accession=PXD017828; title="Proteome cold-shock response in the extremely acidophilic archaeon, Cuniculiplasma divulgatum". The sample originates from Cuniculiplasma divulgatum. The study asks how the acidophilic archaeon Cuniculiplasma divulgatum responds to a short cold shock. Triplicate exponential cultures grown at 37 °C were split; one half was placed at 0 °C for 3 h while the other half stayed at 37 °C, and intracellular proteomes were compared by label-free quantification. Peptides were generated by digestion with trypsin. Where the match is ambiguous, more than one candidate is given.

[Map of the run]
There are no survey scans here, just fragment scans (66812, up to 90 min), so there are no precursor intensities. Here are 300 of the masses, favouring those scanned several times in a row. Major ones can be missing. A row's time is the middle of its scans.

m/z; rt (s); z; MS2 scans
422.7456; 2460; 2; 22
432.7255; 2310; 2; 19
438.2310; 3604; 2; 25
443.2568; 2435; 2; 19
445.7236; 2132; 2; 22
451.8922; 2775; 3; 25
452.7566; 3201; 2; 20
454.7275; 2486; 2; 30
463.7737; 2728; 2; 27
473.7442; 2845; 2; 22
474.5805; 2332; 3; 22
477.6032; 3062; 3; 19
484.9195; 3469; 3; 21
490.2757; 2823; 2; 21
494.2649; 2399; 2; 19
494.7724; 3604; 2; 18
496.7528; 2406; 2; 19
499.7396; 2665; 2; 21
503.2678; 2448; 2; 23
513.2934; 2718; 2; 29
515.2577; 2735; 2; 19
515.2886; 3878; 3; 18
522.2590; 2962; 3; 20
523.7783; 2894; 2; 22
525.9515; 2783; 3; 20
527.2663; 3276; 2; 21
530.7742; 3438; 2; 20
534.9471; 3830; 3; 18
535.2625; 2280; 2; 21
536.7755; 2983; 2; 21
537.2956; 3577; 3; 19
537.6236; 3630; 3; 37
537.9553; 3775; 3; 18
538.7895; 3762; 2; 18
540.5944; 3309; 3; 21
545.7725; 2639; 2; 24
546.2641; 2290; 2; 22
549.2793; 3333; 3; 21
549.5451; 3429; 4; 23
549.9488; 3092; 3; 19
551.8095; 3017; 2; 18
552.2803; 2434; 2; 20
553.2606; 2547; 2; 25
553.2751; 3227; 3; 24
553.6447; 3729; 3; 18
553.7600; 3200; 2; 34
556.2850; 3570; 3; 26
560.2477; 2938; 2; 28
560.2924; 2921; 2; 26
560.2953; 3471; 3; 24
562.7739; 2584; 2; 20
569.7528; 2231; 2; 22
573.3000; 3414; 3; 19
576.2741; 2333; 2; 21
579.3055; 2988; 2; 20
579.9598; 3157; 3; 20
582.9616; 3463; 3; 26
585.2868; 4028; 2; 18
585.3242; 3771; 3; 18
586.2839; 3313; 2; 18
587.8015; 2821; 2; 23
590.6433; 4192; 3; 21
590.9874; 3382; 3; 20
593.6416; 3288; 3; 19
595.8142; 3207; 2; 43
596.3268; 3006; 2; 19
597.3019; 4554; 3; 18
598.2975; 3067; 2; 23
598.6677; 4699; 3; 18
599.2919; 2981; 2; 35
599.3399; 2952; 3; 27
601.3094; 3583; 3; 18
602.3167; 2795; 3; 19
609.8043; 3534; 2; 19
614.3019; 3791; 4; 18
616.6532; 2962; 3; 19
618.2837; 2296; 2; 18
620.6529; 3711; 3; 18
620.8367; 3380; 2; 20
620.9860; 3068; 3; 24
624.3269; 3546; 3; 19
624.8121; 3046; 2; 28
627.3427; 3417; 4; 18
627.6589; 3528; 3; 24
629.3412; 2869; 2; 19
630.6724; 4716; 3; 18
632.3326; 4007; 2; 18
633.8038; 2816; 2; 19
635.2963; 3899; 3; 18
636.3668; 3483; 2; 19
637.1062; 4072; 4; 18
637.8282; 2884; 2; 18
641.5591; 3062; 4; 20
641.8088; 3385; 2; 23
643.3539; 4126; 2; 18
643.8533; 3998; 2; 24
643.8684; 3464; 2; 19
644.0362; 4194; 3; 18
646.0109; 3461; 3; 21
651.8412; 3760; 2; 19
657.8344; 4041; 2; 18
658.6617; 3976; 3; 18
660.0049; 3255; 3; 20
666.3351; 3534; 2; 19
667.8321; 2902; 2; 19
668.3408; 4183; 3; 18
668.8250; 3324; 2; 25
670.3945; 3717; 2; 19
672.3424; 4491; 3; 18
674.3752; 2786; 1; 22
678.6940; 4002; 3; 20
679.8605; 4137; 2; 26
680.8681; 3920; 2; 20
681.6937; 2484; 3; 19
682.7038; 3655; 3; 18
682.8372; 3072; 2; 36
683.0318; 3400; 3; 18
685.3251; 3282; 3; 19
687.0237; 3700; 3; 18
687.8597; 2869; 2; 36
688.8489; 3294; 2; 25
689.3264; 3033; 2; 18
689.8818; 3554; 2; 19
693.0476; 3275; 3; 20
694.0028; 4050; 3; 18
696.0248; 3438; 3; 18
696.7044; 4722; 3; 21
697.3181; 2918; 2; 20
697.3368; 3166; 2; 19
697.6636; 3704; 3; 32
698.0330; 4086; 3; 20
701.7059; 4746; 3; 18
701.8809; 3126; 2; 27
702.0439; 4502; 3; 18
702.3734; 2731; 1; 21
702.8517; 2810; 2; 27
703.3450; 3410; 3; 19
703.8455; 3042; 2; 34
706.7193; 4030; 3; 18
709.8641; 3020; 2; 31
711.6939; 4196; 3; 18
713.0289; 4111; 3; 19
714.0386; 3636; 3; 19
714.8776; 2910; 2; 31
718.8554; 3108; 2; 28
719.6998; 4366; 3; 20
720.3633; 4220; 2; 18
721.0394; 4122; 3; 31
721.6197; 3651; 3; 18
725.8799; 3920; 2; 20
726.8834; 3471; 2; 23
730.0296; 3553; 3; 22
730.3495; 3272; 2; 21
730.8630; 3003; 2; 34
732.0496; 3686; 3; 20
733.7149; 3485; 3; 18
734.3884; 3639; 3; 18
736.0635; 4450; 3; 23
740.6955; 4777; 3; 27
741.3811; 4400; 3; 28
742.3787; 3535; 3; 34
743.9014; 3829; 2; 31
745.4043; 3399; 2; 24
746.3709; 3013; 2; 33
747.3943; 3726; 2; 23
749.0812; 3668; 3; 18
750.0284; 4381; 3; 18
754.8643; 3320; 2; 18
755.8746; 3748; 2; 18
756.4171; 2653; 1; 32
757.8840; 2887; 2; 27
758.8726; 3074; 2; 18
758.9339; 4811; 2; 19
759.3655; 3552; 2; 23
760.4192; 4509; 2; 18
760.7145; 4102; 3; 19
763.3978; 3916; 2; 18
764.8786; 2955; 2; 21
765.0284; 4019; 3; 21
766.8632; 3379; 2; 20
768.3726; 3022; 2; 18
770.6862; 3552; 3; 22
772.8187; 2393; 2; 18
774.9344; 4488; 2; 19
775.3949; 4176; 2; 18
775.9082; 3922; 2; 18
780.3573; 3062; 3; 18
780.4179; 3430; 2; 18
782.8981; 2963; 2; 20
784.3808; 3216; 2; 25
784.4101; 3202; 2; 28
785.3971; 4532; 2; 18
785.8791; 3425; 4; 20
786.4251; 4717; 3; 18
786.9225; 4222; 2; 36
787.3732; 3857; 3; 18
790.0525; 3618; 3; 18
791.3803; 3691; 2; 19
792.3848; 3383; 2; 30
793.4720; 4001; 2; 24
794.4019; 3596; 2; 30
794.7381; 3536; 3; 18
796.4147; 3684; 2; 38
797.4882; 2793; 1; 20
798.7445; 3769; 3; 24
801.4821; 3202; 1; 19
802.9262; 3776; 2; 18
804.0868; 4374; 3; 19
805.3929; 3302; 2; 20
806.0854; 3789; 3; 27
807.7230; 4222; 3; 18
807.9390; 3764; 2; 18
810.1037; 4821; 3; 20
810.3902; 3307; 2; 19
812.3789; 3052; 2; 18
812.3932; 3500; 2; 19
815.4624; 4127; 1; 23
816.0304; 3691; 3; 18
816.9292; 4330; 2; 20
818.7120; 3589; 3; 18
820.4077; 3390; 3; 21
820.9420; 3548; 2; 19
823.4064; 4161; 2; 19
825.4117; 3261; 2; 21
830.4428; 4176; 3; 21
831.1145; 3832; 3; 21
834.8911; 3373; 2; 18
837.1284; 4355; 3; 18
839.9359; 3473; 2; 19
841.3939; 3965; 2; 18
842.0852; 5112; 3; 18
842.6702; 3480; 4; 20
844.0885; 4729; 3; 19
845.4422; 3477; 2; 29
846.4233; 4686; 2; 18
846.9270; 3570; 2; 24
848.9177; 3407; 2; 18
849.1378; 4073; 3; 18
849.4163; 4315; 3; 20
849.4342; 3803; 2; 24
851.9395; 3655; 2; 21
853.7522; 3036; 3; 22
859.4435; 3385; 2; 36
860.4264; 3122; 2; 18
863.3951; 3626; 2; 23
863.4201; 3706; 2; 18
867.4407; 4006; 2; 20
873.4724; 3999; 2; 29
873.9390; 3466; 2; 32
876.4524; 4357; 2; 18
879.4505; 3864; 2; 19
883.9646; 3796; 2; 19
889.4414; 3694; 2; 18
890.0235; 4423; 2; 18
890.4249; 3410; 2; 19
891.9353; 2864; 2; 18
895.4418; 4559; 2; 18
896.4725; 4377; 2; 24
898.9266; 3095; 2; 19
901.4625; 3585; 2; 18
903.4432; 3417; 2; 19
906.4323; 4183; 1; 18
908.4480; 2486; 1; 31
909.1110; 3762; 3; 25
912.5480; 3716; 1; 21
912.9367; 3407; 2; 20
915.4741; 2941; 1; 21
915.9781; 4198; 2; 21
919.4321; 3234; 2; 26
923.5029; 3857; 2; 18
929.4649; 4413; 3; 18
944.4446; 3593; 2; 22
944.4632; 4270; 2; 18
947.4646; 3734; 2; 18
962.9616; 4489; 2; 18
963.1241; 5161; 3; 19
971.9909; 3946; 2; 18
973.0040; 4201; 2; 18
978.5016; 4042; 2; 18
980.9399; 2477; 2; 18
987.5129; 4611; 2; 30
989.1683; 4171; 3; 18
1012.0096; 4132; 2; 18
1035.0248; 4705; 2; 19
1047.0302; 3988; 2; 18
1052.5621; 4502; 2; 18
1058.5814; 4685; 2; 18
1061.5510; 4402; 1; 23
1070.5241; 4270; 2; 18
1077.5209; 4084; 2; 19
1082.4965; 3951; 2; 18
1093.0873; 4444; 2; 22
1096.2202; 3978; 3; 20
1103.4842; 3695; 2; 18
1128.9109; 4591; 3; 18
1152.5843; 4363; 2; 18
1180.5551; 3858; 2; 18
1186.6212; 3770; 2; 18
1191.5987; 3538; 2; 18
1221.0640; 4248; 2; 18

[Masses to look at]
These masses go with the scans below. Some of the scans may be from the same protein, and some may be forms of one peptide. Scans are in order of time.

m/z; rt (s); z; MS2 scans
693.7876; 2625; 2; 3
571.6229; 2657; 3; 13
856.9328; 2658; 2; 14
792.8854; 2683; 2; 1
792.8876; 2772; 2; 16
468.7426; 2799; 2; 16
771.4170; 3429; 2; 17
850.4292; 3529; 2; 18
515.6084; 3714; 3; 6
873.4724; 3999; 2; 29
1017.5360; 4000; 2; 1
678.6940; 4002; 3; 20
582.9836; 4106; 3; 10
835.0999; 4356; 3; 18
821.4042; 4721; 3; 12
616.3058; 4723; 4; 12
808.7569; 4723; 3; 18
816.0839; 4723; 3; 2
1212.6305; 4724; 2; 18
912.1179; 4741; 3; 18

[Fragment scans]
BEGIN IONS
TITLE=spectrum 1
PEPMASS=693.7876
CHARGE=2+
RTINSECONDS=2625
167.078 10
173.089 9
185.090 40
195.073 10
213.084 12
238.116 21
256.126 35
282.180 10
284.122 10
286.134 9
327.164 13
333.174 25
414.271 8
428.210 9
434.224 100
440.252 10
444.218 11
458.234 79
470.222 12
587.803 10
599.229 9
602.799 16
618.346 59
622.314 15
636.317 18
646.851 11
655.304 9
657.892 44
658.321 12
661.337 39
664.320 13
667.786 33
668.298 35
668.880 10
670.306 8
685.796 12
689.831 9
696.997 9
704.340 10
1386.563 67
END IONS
First choice: MQTNENDFEMK, 60%; or something else, 40%
From: Acetylornithine/N-succinyldiaminopimelate aminotransferase (CPM_0018, A0A1N5RZE8), if the peptide is right
Marked peaks: {"1386.56": "precursor"}

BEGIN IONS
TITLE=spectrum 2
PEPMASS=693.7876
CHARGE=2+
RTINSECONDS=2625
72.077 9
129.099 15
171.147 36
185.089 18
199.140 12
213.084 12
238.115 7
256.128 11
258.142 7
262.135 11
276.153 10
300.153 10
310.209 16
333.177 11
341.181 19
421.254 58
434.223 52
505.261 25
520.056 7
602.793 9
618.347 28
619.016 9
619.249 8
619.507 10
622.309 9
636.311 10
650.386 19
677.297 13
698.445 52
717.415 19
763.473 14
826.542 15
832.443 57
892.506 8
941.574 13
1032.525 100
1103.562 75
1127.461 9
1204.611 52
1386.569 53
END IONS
First choice: MQTNENDFEMK, 60%; or something else, 40%
From: Acetylornithine/N-succinyldiaminopimelate aminotransferase (CPM_0018, A0A1N5RZE8), if the peptide is right
Marked peaks: {"1386.57": "precursor", "1127.46": "y9", "619.25": "y10-H2O(2+)"}

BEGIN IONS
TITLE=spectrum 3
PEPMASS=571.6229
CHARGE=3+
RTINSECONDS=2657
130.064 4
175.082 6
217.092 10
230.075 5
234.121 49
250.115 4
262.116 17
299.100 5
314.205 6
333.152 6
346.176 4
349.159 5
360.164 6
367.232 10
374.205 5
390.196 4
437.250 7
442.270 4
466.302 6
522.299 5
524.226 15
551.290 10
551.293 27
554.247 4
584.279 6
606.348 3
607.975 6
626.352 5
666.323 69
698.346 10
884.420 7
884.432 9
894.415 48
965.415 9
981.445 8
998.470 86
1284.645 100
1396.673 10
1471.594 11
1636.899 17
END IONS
First choice: KIVEEDTEYLATSSK, 60%; or something else, 40%
From: Acetylornithine/N-succinyldiaminopimelate aminotransferase (CPM_0018, A0A1N5RZE8), if the peptide is right
Marked peaks: {"606.35": "y6"}

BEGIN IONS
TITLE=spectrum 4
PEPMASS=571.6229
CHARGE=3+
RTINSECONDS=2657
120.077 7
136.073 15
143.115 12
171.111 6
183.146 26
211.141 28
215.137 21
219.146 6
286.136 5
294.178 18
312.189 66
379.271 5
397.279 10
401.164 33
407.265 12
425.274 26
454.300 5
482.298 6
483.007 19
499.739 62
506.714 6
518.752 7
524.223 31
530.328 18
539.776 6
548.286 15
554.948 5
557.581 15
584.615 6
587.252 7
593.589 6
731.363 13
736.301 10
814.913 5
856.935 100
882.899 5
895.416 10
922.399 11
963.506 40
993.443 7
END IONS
First choice: KIVEEDTEYLATSSK, 60%; or something else, 40%
From: Acetylornithine/N-succinyldiaminopimelate aminotransferase (CPM_0018, A0A1N5RZE8), if the peptide is right
Marked peaks: {"856.94": "precursor(2+)", "136.07": "imm Y", "731.36": "b13-H2O(2+)"}

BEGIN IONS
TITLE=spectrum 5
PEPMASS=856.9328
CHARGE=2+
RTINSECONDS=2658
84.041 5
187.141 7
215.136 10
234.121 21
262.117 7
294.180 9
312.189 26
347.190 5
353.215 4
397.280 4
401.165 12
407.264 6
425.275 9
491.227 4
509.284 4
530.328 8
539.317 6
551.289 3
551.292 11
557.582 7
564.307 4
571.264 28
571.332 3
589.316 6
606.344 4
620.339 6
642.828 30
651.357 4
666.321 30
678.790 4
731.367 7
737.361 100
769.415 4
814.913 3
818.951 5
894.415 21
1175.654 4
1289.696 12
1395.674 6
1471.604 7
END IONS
First choice: KIVEEDTEYLATSSK, 60%; or something else, 40%
From: Acetylornithine/N-succinyldiaminopimelate aminotransferase (CPM_0018, A0A1N5RZE8), if the peptide is right
Marked peaks: {"731.37": "b13-H2O(2+)", "589.32": "y6-NH3", "769.42": "y7", "606.34": "y6"}

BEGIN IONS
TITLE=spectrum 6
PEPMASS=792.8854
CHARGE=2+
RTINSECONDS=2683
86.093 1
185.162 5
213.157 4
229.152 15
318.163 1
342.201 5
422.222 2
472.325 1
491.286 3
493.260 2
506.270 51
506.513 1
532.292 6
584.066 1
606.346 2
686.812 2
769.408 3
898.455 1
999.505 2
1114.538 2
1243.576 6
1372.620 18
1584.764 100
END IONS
First choice: IVEEDTEYLATSSK, 99%
From: Acetylornithine/N-succinyldiaminopimelate aminotransferase (CPM_0018, A0A1N5RZE8)
Marked peaks: {"1584.76": "precursor", "1372.62": "y12", "1243.58": "y11", "185.16": "a2", "342.20": "b3", "213.16": "b2", "769.41": "y7", "999.51": "y9", "493.26": "y5", "1114.54": "y10", "686.81": "y12(2+)", "606.35": "y6", "422.22": "y4", "898.46": "y8"}

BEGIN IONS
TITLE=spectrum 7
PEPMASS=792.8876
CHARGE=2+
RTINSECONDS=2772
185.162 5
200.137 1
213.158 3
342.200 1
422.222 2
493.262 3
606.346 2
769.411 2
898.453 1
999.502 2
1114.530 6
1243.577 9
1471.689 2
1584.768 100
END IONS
The same precursor as scan 6. Shared peaks include scan 6's y4, y5, y6, y7, y8, y9, y10 and y11.
First choice: IVEEDTEYLATSSK, 99%
From: Acetylornithine/N-succinyldiaminopimelate aminotransferase (CPM_0018, A0A1N5RZE8)
Marked peaks: {"1584.77": "precursor", "1243.58": "y11", "1114.53": "y10", "185.16": "a2", "213.16": "b2", "493.26": "y5", "769.41": "y7", "999.50": "y9", "1471.69": "y13", "606.35": "y6", "422.22": "y4", "898.45": "y8", "342.20": "b3"}

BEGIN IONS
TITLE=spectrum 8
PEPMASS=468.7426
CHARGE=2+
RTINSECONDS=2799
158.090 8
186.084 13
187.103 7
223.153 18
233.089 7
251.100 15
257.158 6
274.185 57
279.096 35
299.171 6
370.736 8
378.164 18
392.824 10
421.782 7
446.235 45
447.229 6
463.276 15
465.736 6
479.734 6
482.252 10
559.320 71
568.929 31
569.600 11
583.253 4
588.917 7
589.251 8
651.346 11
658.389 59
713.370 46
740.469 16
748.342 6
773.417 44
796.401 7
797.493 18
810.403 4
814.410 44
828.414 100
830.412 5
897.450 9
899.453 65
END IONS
First choice: YDVIGDVR, 99%
From: Acetylornithine/N-succinyldiaminopimelate aminotransferase (CPM_0018, A0A1N5RZE8)
Marked peaks: {"559.32": "y5", "658.39": "y6", "274.19": "y2", "446.24": "y4", "773.42": "y7", "279.10": "b2", "378.16": "b3", "251.10": "a2", "158.09": "y1-NH3", "257.16": "y2-NH3"}

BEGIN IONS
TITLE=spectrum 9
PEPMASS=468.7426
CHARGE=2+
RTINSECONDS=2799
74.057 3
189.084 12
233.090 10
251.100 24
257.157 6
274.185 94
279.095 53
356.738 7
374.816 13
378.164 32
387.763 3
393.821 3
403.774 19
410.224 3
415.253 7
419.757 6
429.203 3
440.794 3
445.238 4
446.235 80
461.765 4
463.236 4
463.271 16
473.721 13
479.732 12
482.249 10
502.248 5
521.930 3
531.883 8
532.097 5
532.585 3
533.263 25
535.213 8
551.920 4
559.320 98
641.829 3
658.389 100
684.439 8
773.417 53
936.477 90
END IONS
Same precursor as scan 8 and at about the same time. Recurring here: that scan's b2, b3, y2, y4, y5, y6 and y7.
First choice: YDVIGDVR, 99%
From: Acetylornithine/N-succinyldiaminopimelate aminotransferase (CPM_0018, A0A1N5RZE8)
Marked peaks: {"658.39": "y6", "559.32": "y5", "274.19": "y2", "936.48": "precursor", "446.24": "y4", "279.10": "b2", "773.42": "y7", "378.16": "b3", "251.10": "a2", "257.16": "y2-NH3", "429.20": "y4-NH3"}

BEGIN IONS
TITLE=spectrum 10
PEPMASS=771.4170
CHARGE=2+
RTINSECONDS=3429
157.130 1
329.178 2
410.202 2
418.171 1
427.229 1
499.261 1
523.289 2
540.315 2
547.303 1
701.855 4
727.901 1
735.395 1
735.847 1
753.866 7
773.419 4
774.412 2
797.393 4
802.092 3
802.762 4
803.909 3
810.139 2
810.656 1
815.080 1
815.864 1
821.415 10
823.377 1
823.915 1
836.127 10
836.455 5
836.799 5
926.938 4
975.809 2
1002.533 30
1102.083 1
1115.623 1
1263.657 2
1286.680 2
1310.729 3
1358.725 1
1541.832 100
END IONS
First choice: AIANGLPMGAVVVDSK, 90%
From: Acetylornithine/N-succinyldiaminopimelate aminotransferase (CPM_0018, A0A1N5RZE8)
Marked peaks: {"1541.83": "precursor", "1002.53": "y10", "540.32": "b6", "523.29": "b6-NH3", "1286.68": "y13", "410.20": "b5-NH3", "427.23": "b5", "157.13": "a2", "1115.62": "y11", "547.30": "y5"}

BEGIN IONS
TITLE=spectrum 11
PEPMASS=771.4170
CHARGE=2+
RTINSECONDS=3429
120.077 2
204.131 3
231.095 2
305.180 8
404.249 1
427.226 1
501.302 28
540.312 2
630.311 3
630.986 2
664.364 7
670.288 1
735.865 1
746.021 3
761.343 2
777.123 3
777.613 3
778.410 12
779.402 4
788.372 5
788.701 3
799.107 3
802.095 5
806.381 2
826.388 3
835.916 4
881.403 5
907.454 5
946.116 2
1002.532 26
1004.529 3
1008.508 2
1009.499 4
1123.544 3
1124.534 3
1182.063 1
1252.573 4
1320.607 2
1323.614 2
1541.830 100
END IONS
The same precursor as scan 10 and at about the same time. Shared peaks include that scan's b5, b6 and y10.
First choice: AIANGLPMGAVVVDSK, 60%; or something else, 40%
From: Acetylornithine/N-succinyldiaminopimelate aminotransferase (CPM_0018, A0A1N5RZE8), if the peptide is right
Marked peaks: {"1541.83": "precursor", "1002.53": "y10", "540.31": "b6", "427.23": "b5"}

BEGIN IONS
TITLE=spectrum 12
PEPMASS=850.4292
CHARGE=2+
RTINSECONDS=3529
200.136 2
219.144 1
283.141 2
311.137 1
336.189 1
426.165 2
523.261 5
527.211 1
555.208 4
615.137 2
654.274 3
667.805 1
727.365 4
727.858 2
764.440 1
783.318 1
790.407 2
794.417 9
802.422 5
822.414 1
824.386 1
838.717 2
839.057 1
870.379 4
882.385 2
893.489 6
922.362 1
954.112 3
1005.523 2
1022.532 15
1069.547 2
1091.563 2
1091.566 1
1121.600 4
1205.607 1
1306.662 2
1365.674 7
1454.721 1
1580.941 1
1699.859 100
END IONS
First choice: VFFTNSGTESVEAAIK, 90%
From: Acetylornithine/N-succinyldiaminopimelate aminotransferase (CPM_0018, A0A1N5RZE8)
Marked peaks: {"1699.86": "precursor", "727.37": "y14(2+)", "1091.56": "y11", "1306.66": "y13", "1205.61": "y12"}

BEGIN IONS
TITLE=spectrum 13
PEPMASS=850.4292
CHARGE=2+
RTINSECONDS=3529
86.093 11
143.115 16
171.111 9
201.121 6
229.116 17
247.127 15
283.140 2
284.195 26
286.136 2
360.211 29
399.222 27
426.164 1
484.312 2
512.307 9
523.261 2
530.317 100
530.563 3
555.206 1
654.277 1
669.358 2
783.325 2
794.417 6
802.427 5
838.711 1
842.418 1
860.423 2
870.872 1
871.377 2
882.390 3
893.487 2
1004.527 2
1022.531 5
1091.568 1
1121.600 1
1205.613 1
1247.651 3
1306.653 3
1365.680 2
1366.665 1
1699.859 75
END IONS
The same precursor as scan 12 and at about the same time. The peaks in common include scan 12's y11, y12 and y13.
First choice: VFFTNSGTESVEAAIK, 90%
From: Acetylornithine/N-succinyldiaminopimelate aminotransferase (CPM_0018, A0A1N5RZE8)
Marked peaks: {"1699.86": "precursor", "86.09": "imm L/I", "1306.65": "y13", "1004.53": "y10", "1205.61": "y12", "1091.57": "y11"}

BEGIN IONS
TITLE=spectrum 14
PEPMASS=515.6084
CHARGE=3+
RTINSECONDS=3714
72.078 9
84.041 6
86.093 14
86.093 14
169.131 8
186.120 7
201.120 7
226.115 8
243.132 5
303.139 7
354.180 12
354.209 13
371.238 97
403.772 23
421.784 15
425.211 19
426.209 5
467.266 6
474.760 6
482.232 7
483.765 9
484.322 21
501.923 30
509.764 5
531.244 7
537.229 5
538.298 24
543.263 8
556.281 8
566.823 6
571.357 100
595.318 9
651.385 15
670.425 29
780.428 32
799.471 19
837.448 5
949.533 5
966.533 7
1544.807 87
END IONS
First choice: no reliable match

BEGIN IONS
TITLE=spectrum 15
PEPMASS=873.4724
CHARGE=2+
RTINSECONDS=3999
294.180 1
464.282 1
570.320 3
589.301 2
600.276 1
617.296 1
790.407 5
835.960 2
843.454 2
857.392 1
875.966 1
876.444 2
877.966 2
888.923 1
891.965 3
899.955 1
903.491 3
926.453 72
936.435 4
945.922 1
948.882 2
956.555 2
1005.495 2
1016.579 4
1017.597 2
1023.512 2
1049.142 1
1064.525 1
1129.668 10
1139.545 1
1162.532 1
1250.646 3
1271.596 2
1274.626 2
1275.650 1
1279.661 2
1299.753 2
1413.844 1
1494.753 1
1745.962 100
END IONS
First choice: GFQNGIILLGTGESAIR, 90%
From: Acetylornithine/N-succinyldiaminopimelate aminotransferase (CPM_0018, A0A1N5RZE8)
Marked peaks: {"1745.96": "precursor", "1129.67": "y11", "790.41": "y8", "1016.58": "y10", "903.49": "y9", "835.96": "y16-H2O(2+)", "956.56": "b9", "1299.75": "y13", "617.30": "b6", "600.28": "b6-NH3"}

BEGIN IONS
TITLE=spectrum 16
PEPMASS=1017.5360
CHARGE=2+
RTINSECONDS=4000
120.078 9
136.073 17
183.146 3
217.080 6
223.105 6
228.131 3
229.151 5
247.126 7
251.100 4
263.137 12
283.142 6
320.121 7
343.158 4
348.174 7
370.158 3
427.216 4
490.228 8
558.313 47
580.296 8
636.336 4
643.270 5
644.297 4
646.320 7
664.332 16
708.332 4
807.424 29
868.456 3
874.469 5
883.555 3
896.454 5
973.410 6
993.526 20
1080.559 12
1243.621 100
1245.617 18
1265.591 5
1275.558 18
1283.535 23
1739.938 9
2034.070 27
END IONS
First choice: FFASEHFGVEPQIITLAK, 60%; or something else, 40%
From: Acetylornithine/N-succinyldiaminopimelate aminotransferase (CPM_0018, A0A1N5RZE8), if the peptide is right
Marked peaks: {"2034.07": "precursor", "1739.94": "y16", "348.17": "b3-H2O", "883.56": "y8"}

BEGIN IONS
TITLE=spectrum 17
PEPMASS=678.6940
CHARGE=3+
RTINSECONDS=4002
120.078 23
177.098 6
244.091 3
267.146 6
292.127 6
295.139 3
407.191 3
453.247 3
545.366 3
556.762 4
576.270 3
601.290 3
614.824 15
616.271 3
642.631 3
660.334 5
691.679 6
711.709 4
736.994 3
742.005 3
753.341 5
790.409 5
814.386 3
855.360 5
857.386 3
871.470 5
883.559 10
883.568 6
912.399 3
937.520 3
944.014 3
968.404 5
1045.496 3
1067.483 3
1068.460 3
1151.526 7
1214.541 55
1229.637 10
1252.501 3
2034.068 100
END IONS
First choice: FFASEHFGVEPQIITLAK, 60%; or something else, 40%
From: Acetylornithine/N-succinyldiaminopimelate aminotransferase (CPM_0018, A0A1N5RZE8), if the peptide is right
Marked peaks: {"2034.07": "precursor", "120.08": "imm F", "883.56": "y8", "1151.53": "b10", "267.15": "a2", "295.14": "b2", "576.27": "b10(2+)", "944.01": "y17(2+)", "545.37": "y5"}

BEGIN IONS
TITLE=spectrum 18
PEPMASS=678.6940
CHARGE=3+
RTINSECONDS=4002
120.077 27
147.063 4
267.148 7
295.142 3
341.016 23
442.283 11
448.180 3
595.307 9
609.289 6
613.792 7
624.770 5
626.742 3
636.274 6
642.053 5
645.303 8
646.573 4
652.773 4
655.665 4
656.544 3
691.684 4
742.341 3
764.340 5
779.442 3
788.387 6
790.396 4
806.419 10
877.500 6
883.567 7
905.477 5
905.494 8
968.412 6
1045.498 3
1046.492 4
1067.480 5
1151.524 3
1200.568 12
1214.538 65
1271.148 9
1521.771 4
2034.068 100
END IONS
First choice: FFASEHFGVEPQIITLAK, 60%; or something else, 40%
From: Acetylornithine/N-succinyldiaminopimelate aminotransferase (CPM_0018, A0A1N5RZE8), if the peptide is right
Marked peaks: {"2034.07": "precursor", "442.28": "y8(2+)", "267.15": "a2", "883.57": "y8", "295.14": "b2", "1151.52": "b10"}

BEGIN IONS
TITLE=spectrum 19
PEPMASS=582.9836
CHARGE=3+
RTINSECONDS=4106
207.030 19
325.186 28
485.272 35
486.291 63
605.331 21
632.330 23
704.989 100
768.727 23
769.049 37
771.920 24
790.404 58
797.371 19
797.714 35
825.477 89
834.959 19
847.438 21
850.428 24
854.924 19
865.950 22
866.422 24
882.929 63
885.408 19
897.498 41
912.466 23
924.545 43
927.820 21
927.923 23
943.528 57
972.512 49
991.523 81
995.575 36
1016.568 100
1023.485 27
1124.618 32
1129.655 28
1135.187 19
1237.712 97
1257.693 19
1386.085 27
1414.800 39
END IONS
Against scan 15, the neutral mass is about 1.00 Da heavier. Shared peaks include that scan's y8, y10 and y11.
First choice: GFQN[Deamidated]GIILLGTGESAIR, 50%; or something else, 50%
From: Acetylornithine/N-succinyldiaminopimelate aminotransferase (CPM_0018, A0A1N5RZE8), if the peptide is right
Marked peaks: {"1016.57": "y10", "790.40": "y8", "1414.80": "y14", "1129.66": "y11", "771.92": "y15(2+)", "632.33": "y6"}

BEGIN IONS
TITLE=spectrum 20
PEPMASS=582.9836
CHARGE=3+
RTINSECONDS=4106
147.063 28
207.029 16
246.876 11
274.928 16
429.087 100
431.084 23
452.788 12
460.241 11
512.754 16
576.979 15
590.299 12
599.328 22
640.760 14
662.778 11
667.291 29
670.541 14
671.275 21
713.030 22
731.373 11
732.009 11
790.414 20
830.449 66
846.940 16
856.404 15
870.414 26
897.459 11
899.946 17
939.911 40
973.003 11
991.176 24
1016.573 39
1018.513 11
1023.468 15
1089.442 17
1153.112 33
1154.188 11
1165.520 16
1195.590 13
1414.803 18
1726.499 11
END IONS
First choice: no reliable match

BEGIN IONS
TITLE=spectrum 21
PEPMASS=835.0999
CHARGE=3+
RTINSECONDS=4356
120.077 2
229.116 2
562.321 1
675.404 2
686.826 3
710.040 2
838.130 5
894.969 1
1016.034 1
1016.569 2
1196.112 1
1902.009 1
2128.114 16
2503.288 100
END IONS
First choice: LDFPELGLHSNTYGGNLLASVASK, 90%
From: Acetylornithine/N-succinyldiaminopimelate aminotransferase (CPM_0018, A0A1N5RZE8)
Marked peaks: {"2503.29": "precursor", "2128.11": "y21", "710.04": "y21(3+)", "675.40": "y7", "1016.57": "y11", "229.12": "b2", "562.32": "y6", "894.97": "y18(2+)", "1902.01": "y19", "1016.03": "y20(2+)"}

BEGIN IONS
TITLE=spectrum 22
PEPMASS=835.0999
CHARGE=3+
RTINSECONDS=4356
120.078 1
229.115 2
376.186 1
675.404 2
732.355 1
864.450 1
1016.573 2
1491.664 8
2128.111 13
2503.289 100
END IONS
Same precursor as scan 21 and at about the same time. Shared peaks include scan 21's b2, y7, y11 and y21.
First choice: LDFPELGLHSNTYGGNLLASVASK, 60%; or something else, 40%
From: Acetylornithine/N-succinyldiaminopimelate aminotransferase (CPM_0018, A0A1N5RZE8), if the peptide is right
Marked peaks: {"2503.29": "precursor", "2128.11": "y21", "1016.57": "y11", "229.12": "b2", "675.40": "y7", "376.19": "b3"}

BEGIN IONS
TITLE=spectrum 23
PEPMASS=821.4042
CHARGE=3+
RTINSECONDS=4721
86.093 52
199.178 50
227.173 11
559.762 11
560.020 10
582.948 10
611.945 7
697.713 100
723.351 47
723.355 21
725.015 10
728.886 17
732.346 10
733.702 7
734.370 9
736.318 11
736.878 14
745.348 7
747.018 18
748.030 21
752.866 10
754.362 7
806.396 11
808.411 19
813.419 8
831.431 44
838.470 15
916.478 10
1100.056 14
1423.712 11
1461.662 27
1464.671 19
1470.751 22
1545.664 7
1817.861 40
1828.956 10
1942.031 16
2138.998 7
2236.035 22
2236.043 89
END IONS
First choice: unassigned

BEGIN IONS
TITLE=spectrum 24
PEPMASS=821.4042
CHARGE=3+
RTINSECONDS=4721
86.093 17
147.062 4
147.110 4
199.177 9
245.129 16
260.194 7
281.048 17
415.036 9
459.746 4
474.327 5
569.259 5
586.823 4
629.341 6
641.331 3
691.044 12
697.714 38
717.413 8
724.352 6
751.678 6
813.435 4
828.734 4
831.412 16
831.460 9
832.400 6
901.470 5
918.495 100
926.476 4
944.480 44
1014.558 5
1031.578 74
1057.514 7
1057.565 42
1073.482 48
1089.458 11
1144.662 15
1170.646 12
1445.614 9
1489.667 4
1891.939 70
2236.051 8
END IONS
First choice: unknown

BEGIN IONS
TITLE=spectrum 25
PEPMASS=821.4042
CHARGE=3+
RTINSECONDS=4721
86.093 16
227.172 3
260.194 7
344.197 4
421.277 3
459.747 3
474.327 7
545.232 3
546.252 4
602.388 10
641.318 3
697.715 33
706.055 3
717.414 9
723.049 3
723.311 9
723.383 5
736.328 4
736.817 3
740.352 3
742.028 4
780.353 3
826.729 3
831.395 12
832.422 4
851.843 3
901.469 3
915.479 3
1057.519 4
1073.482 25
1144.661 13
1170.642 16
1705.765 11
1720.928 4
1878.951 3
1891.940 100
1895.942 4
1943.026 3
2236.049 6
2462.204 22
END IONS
First choice: no peptide assigned

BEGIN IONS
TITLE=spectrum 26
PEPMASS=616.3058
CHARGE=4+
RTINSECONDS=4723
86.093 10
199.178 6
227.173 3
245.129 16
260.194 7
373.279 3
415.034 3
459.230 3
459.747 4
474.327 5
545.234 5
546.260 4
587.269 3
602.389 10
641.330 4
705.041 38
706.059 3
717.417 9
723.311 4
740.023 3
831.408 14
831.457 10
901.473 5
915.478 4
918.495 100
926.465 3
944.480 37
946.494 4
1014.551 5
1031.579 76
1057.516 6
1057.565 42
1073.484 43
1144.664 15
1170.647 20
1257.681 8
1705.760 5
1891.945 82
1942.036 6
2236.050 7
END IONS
First choice: unassigned

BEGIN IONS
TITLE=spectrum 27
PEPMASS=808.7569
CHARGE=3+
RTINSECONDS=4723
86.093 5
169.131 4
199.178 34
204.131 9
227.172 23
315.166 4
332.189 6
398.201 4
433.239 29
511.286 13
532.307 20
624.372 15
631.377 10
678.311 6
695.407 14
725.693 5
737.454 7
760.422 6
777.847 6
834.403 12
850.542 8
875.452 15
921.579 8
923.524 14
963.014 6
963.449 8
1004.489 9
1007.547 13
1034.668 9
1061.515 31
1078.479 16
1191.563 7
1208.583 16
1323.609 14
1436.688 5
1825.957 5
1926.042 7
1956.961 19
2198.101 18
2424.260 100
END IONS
First choice: LIPPLIITDEQIDEGVEC[Carbamidomethyl]LEK, 90%
From: Acetylornithine/N-succinyldiaminopimelate aminotransferase (CPM_0018, A0A1N5RZE8)
Marked peaks: {"2424.26": "precursor", "199.18": "a2", "227.17": "b2", "2198.10": "y19", "1078.48": "y9", "834.40": "y7", "963.45": "y8", "1191.56": "y10", "678.31": "y5"}

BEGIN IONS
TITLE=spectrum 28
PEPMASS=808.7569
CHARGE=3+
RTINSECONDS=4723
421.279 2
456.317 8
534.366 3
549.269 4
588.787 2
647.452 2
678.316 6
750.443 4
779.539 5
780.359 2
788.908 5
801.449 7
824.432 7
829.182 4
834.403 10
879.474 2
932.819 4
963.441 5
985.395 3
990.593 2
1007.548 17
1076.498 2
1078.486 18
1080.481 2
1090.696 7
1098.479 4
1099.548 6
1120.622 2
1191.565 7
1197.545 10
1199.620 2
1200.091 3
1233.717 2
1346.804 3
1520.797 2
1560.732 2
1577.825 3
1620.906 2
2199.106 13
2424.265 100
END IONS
The same precursor as scan 27 and at about the same time. Shared peaks include that scan's y5, y7, y8, y9 and y10.
First choice: LIPPLIITDEQIDEGVEC[Carbamidomethyl]LEK, 99%
From: Acetylornithine/N-succinyldiaminopimelate aminotransferase (CPM_0018, A0A1N5RZE8)
Marked peaks: {"2424.27": "precursor", "1078.49": "y9", "834.40": "y7", "1191.57": "y10", "678.32": "y5", "1099.55": "y19(2+)", "963.44": "y8", "549.27": "y4", "534.37": "b5", "1346.80": "b12", "647.45": "b6", "421.28": "b4", "1233.72": "b11"}

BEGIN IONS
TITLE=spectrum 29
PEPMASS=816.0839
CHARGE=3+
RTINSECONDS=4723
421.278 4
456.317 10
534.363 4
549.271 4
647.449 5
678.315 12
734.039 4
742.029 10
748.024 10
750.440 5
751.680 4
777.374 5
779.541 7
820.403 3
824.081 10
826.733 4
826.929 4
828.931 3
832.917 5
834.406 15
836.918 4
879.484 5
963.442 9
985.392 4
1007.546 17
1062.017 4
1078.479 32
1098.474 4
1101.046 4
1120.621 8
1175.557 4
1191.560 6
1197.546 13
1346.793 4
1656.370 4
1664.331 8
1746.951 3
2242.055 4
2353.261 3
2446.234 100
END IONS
Against scan 27, this peptide measures about 21.98 Da heavier. Shared peaks include that scan's y5, y7 and y8.
First choice: LIPPLIITDEQIDEGVEC[Carbamidomethyl]LEK plus a sodium ion in place of a proton (+21.982 Da), site not determined, 90%
From: Acetylornithine/N-succinyldiaminopimelate aminotransferase (CPM_0018, A0A1N5RZE8)
Marked peaks: {"2446.23": "precursor", "834.41": "y7", "678.32": "y5", "963.44": "y8", "647.45": "b6", "777.37": "y6", "421.28": "b4", "1062.02": "y18(2+)", "534.36": "b5", "549.27": "y4", "1346.79": "b12"}

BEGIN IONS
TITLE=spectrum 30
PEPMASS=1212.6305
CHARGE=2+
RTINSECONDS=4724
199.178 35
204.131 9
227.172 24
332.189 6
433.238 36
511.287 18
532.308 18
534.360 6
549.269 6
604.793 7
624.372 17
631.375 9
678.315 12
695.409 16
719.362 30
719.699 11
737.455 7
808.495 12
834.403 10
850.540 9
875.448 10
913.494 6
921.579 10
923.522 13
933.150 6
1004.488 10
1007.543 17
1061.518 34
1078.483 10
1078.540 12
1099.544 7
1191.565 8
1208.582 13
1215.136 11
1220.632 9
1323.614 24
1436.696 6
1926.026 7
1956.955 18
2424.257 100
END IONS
The same neutral mass as scan 27, at another charge and at about the same time. Shared peaks include that scan's b2, y5, y7, y9 and y10.
First choice: LIPPLIITDEQIDEGVEC[Carbamidomethyl]LEK, 90%
From: Acetylornithine/N-succinyldiaminopimelate aminotransferase (CPM_0018, A0A1N5RZE8)
Marked peaks: {"2424.26": "precursor", "199.18": "a2", "227.17": "b2", "678.32": "y5", "834.40": "y7", "1078.48": "y9", "1191.57": "y10", "1099.54": "y19(2+)", "549.27": "y4", "534.36": "b5"}

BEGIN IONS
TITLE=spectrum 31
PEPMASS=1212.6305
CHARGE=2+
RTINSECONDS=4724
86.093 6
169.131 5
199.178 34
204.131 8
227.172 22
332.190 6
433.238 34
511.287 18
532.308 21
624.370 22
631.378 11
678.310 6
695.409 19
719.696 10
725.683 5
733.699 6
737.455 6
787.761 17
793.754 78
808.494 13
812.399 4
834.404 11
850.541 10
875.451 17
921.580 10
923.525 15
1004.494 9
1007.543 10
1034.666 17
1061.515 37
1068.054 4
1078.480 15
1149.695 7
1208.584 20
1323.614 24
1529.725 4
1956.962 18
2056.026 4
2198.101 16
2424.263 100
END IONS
Same precursor as scan 30 and at about the same time. Shared peaks include scan 30's b2, y5, y7 and y9.
First choice: LIPPLIITDEQIDEGVEC[Carbamidomethyl]LEK, 60%; or something else, 40%
From: Acetylornithine/N-succinyldiaminopimelate aminotransferase (CPM_0018, A0A1N5RZE8), if the peptide is right
Marked peaks: {"2424.26": "precursor", "199.18": "a2", "227.17": "b2", "2198.10": "y19", "1078.48": "y9", "834.40": "y7", "678.31": "y5"}

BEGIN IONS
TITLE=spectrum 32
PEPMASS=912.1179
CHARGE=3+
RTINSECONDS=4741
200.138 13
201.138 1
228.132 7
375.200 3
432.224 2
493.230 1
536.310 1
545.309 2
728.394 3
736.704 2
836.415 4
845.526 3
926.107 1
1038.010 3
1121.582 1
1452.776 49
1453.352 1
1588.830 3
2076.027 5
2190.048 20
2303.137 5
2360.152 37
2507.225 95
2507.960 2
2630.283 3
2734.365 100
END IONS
First choice: NIFGIDGYEHPQELTNAALDFIEK, 90%
From: Acetylornithine/N-succinyldiaminopimelate aminotransferase (CPM_0018, A0A1N5RZE8)
Marked peaks: {"2507.23": "y22", "2360.15": "y21", "2190.05": "y19", "200.14": "a2", "228.13": "b2", "2303.14": "y20", "836.42": "y22(3+)", "375.20": "b3", "1588.83": "y14", "1038.01": "y18(2+)", "432.22": "b4", "545.31": "b5", "536.31": "y4", "1121.58": "y10", "201.14": "a2+i"}

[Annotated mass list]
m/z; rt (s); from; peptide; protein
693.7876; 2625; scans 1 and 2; MQTNENDFEMK (uncertain); Acetylornithine/N-succinyldiaminopimelate aminotransferase (A0A1N5RZE8), if the peptide is right
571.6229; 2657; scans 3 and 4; KIVEEDTEYLATSSK (uncertain); Acetylornithine/N-succinyldiaminopimelate aminotransferase (A0A1N5RZE8), if the peptide is right
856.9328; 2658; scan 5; KIVEEDTEYLATSSK (uncertain); Acetylornithine/N-succinyldiaminopimelate aminotransferase (A0A1N5RZE8), if the peptide is right
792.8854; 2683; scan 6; IVEEDTEYLATSSK; Acetylornithine/N-succinyldiaminopimelate aminotransferase (A0A1N5RZE8)
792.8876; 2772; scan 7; IVEEDTEYLATSSK; Acetylornithine/N-succinyldiaminopimelate aminotransferase (A0A1N5RZE8)
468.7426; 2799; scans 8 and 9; YDVIGDVR; Acetylornithine/N-succinyldiaminopimelate aminotransferase (A0A1N5RZE8)
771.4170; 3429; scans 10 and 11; AIANGLPMGAVVVDSK; Acetylornithine/N-succinyldiaminopimelate aminotransferase (A0A1N5RZE8)
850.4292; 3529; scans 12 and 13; VFFTNSGTESVEAAIK; Acetylornithine/N-succinyldiaminopimelate aminotransferase (A0A1N5RZE8)
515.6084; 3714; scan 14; unknown; -
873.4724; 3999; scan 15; GFQNGIILLGTGESAIR; Acetylornithine/N-succinyldiaminopimelate aminotransferase (A0A1N5RZE8)
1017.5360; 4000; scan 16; FFASEHFGVEPQIITLAK (uncertain); Acetylornithine/N-succinyldiaminopimelate aminotransferase (A0A1N5RZE8), if the peptide is right
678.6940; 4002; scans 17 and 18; FFASEHFGVEPQIITLAK (uncertain); Acetylornithine/N-succinyldiaminopimelate aminotransferase (A0A1N5RZE8), if the peptide is right
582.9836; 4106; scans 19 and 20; GFQN[Deamidated]GIILLGTGESAIR (uncertain); Acetylornithine/N-succinyldiaminopimelate aminotransferase (A0A1N5RZE8), if the peptide is right
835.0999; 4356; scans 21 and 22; LDFPELGLHSNTYGGNLLASVASK; Acetylornithine/N-succinyldiaminopimelate aminotransferase (A0A1N5RZE8)
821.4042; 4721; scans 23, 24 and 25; unknown; -
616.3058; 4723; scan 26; unknown; -
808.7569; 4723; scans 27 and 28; LIPPLIITDEQIDEGVEC[Carbamidomethyl]LEK; Acetylornithine/N-succinyldiaminopimelate aminotransferase (A0A1N5RZE8)
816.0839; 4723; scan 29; LIPPLIITDEQIDEGVEC[Carbamidomethyl]LEK, carrying a sodium ion in place of a proton (+21.982 Da) at an undetermined site; Acetylornithine/N-succinyldiaminopimelate aminotransferase (A0A1N5RZE8)
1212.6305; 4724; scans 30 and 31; LIPPLIITDEQIDEGVEC[Carbamidomethyl]LEK; Acetylornithine/N-succinyldiaminopimelate aminotransferase (A0A1N5RZE8)
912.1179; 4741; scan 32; NIFGIDGYEHPQELTNAALDFIEK; Acetylornithine/N-succinyldiaminopimelate aminotransferase (A0A1N5RZE8)

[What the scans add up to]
- Scans 6, 7, 8, 9, 10, 12, 13, 15, 21, 27, 28, 29, 30 and 32: 8 peptides of Acetylornithine/N-succinyldiaminopimelate aminotransferase (CPM_0018, A0A1N5RZE8). These scans cover residues 26-39, 123-138, 195-218, 299-338, 371-378 and 409-446 of its 452 residues. Scans 1, 2, 3, 4, 5, 11, 16, 17, 18, 19, 22 and 31 may belong here too.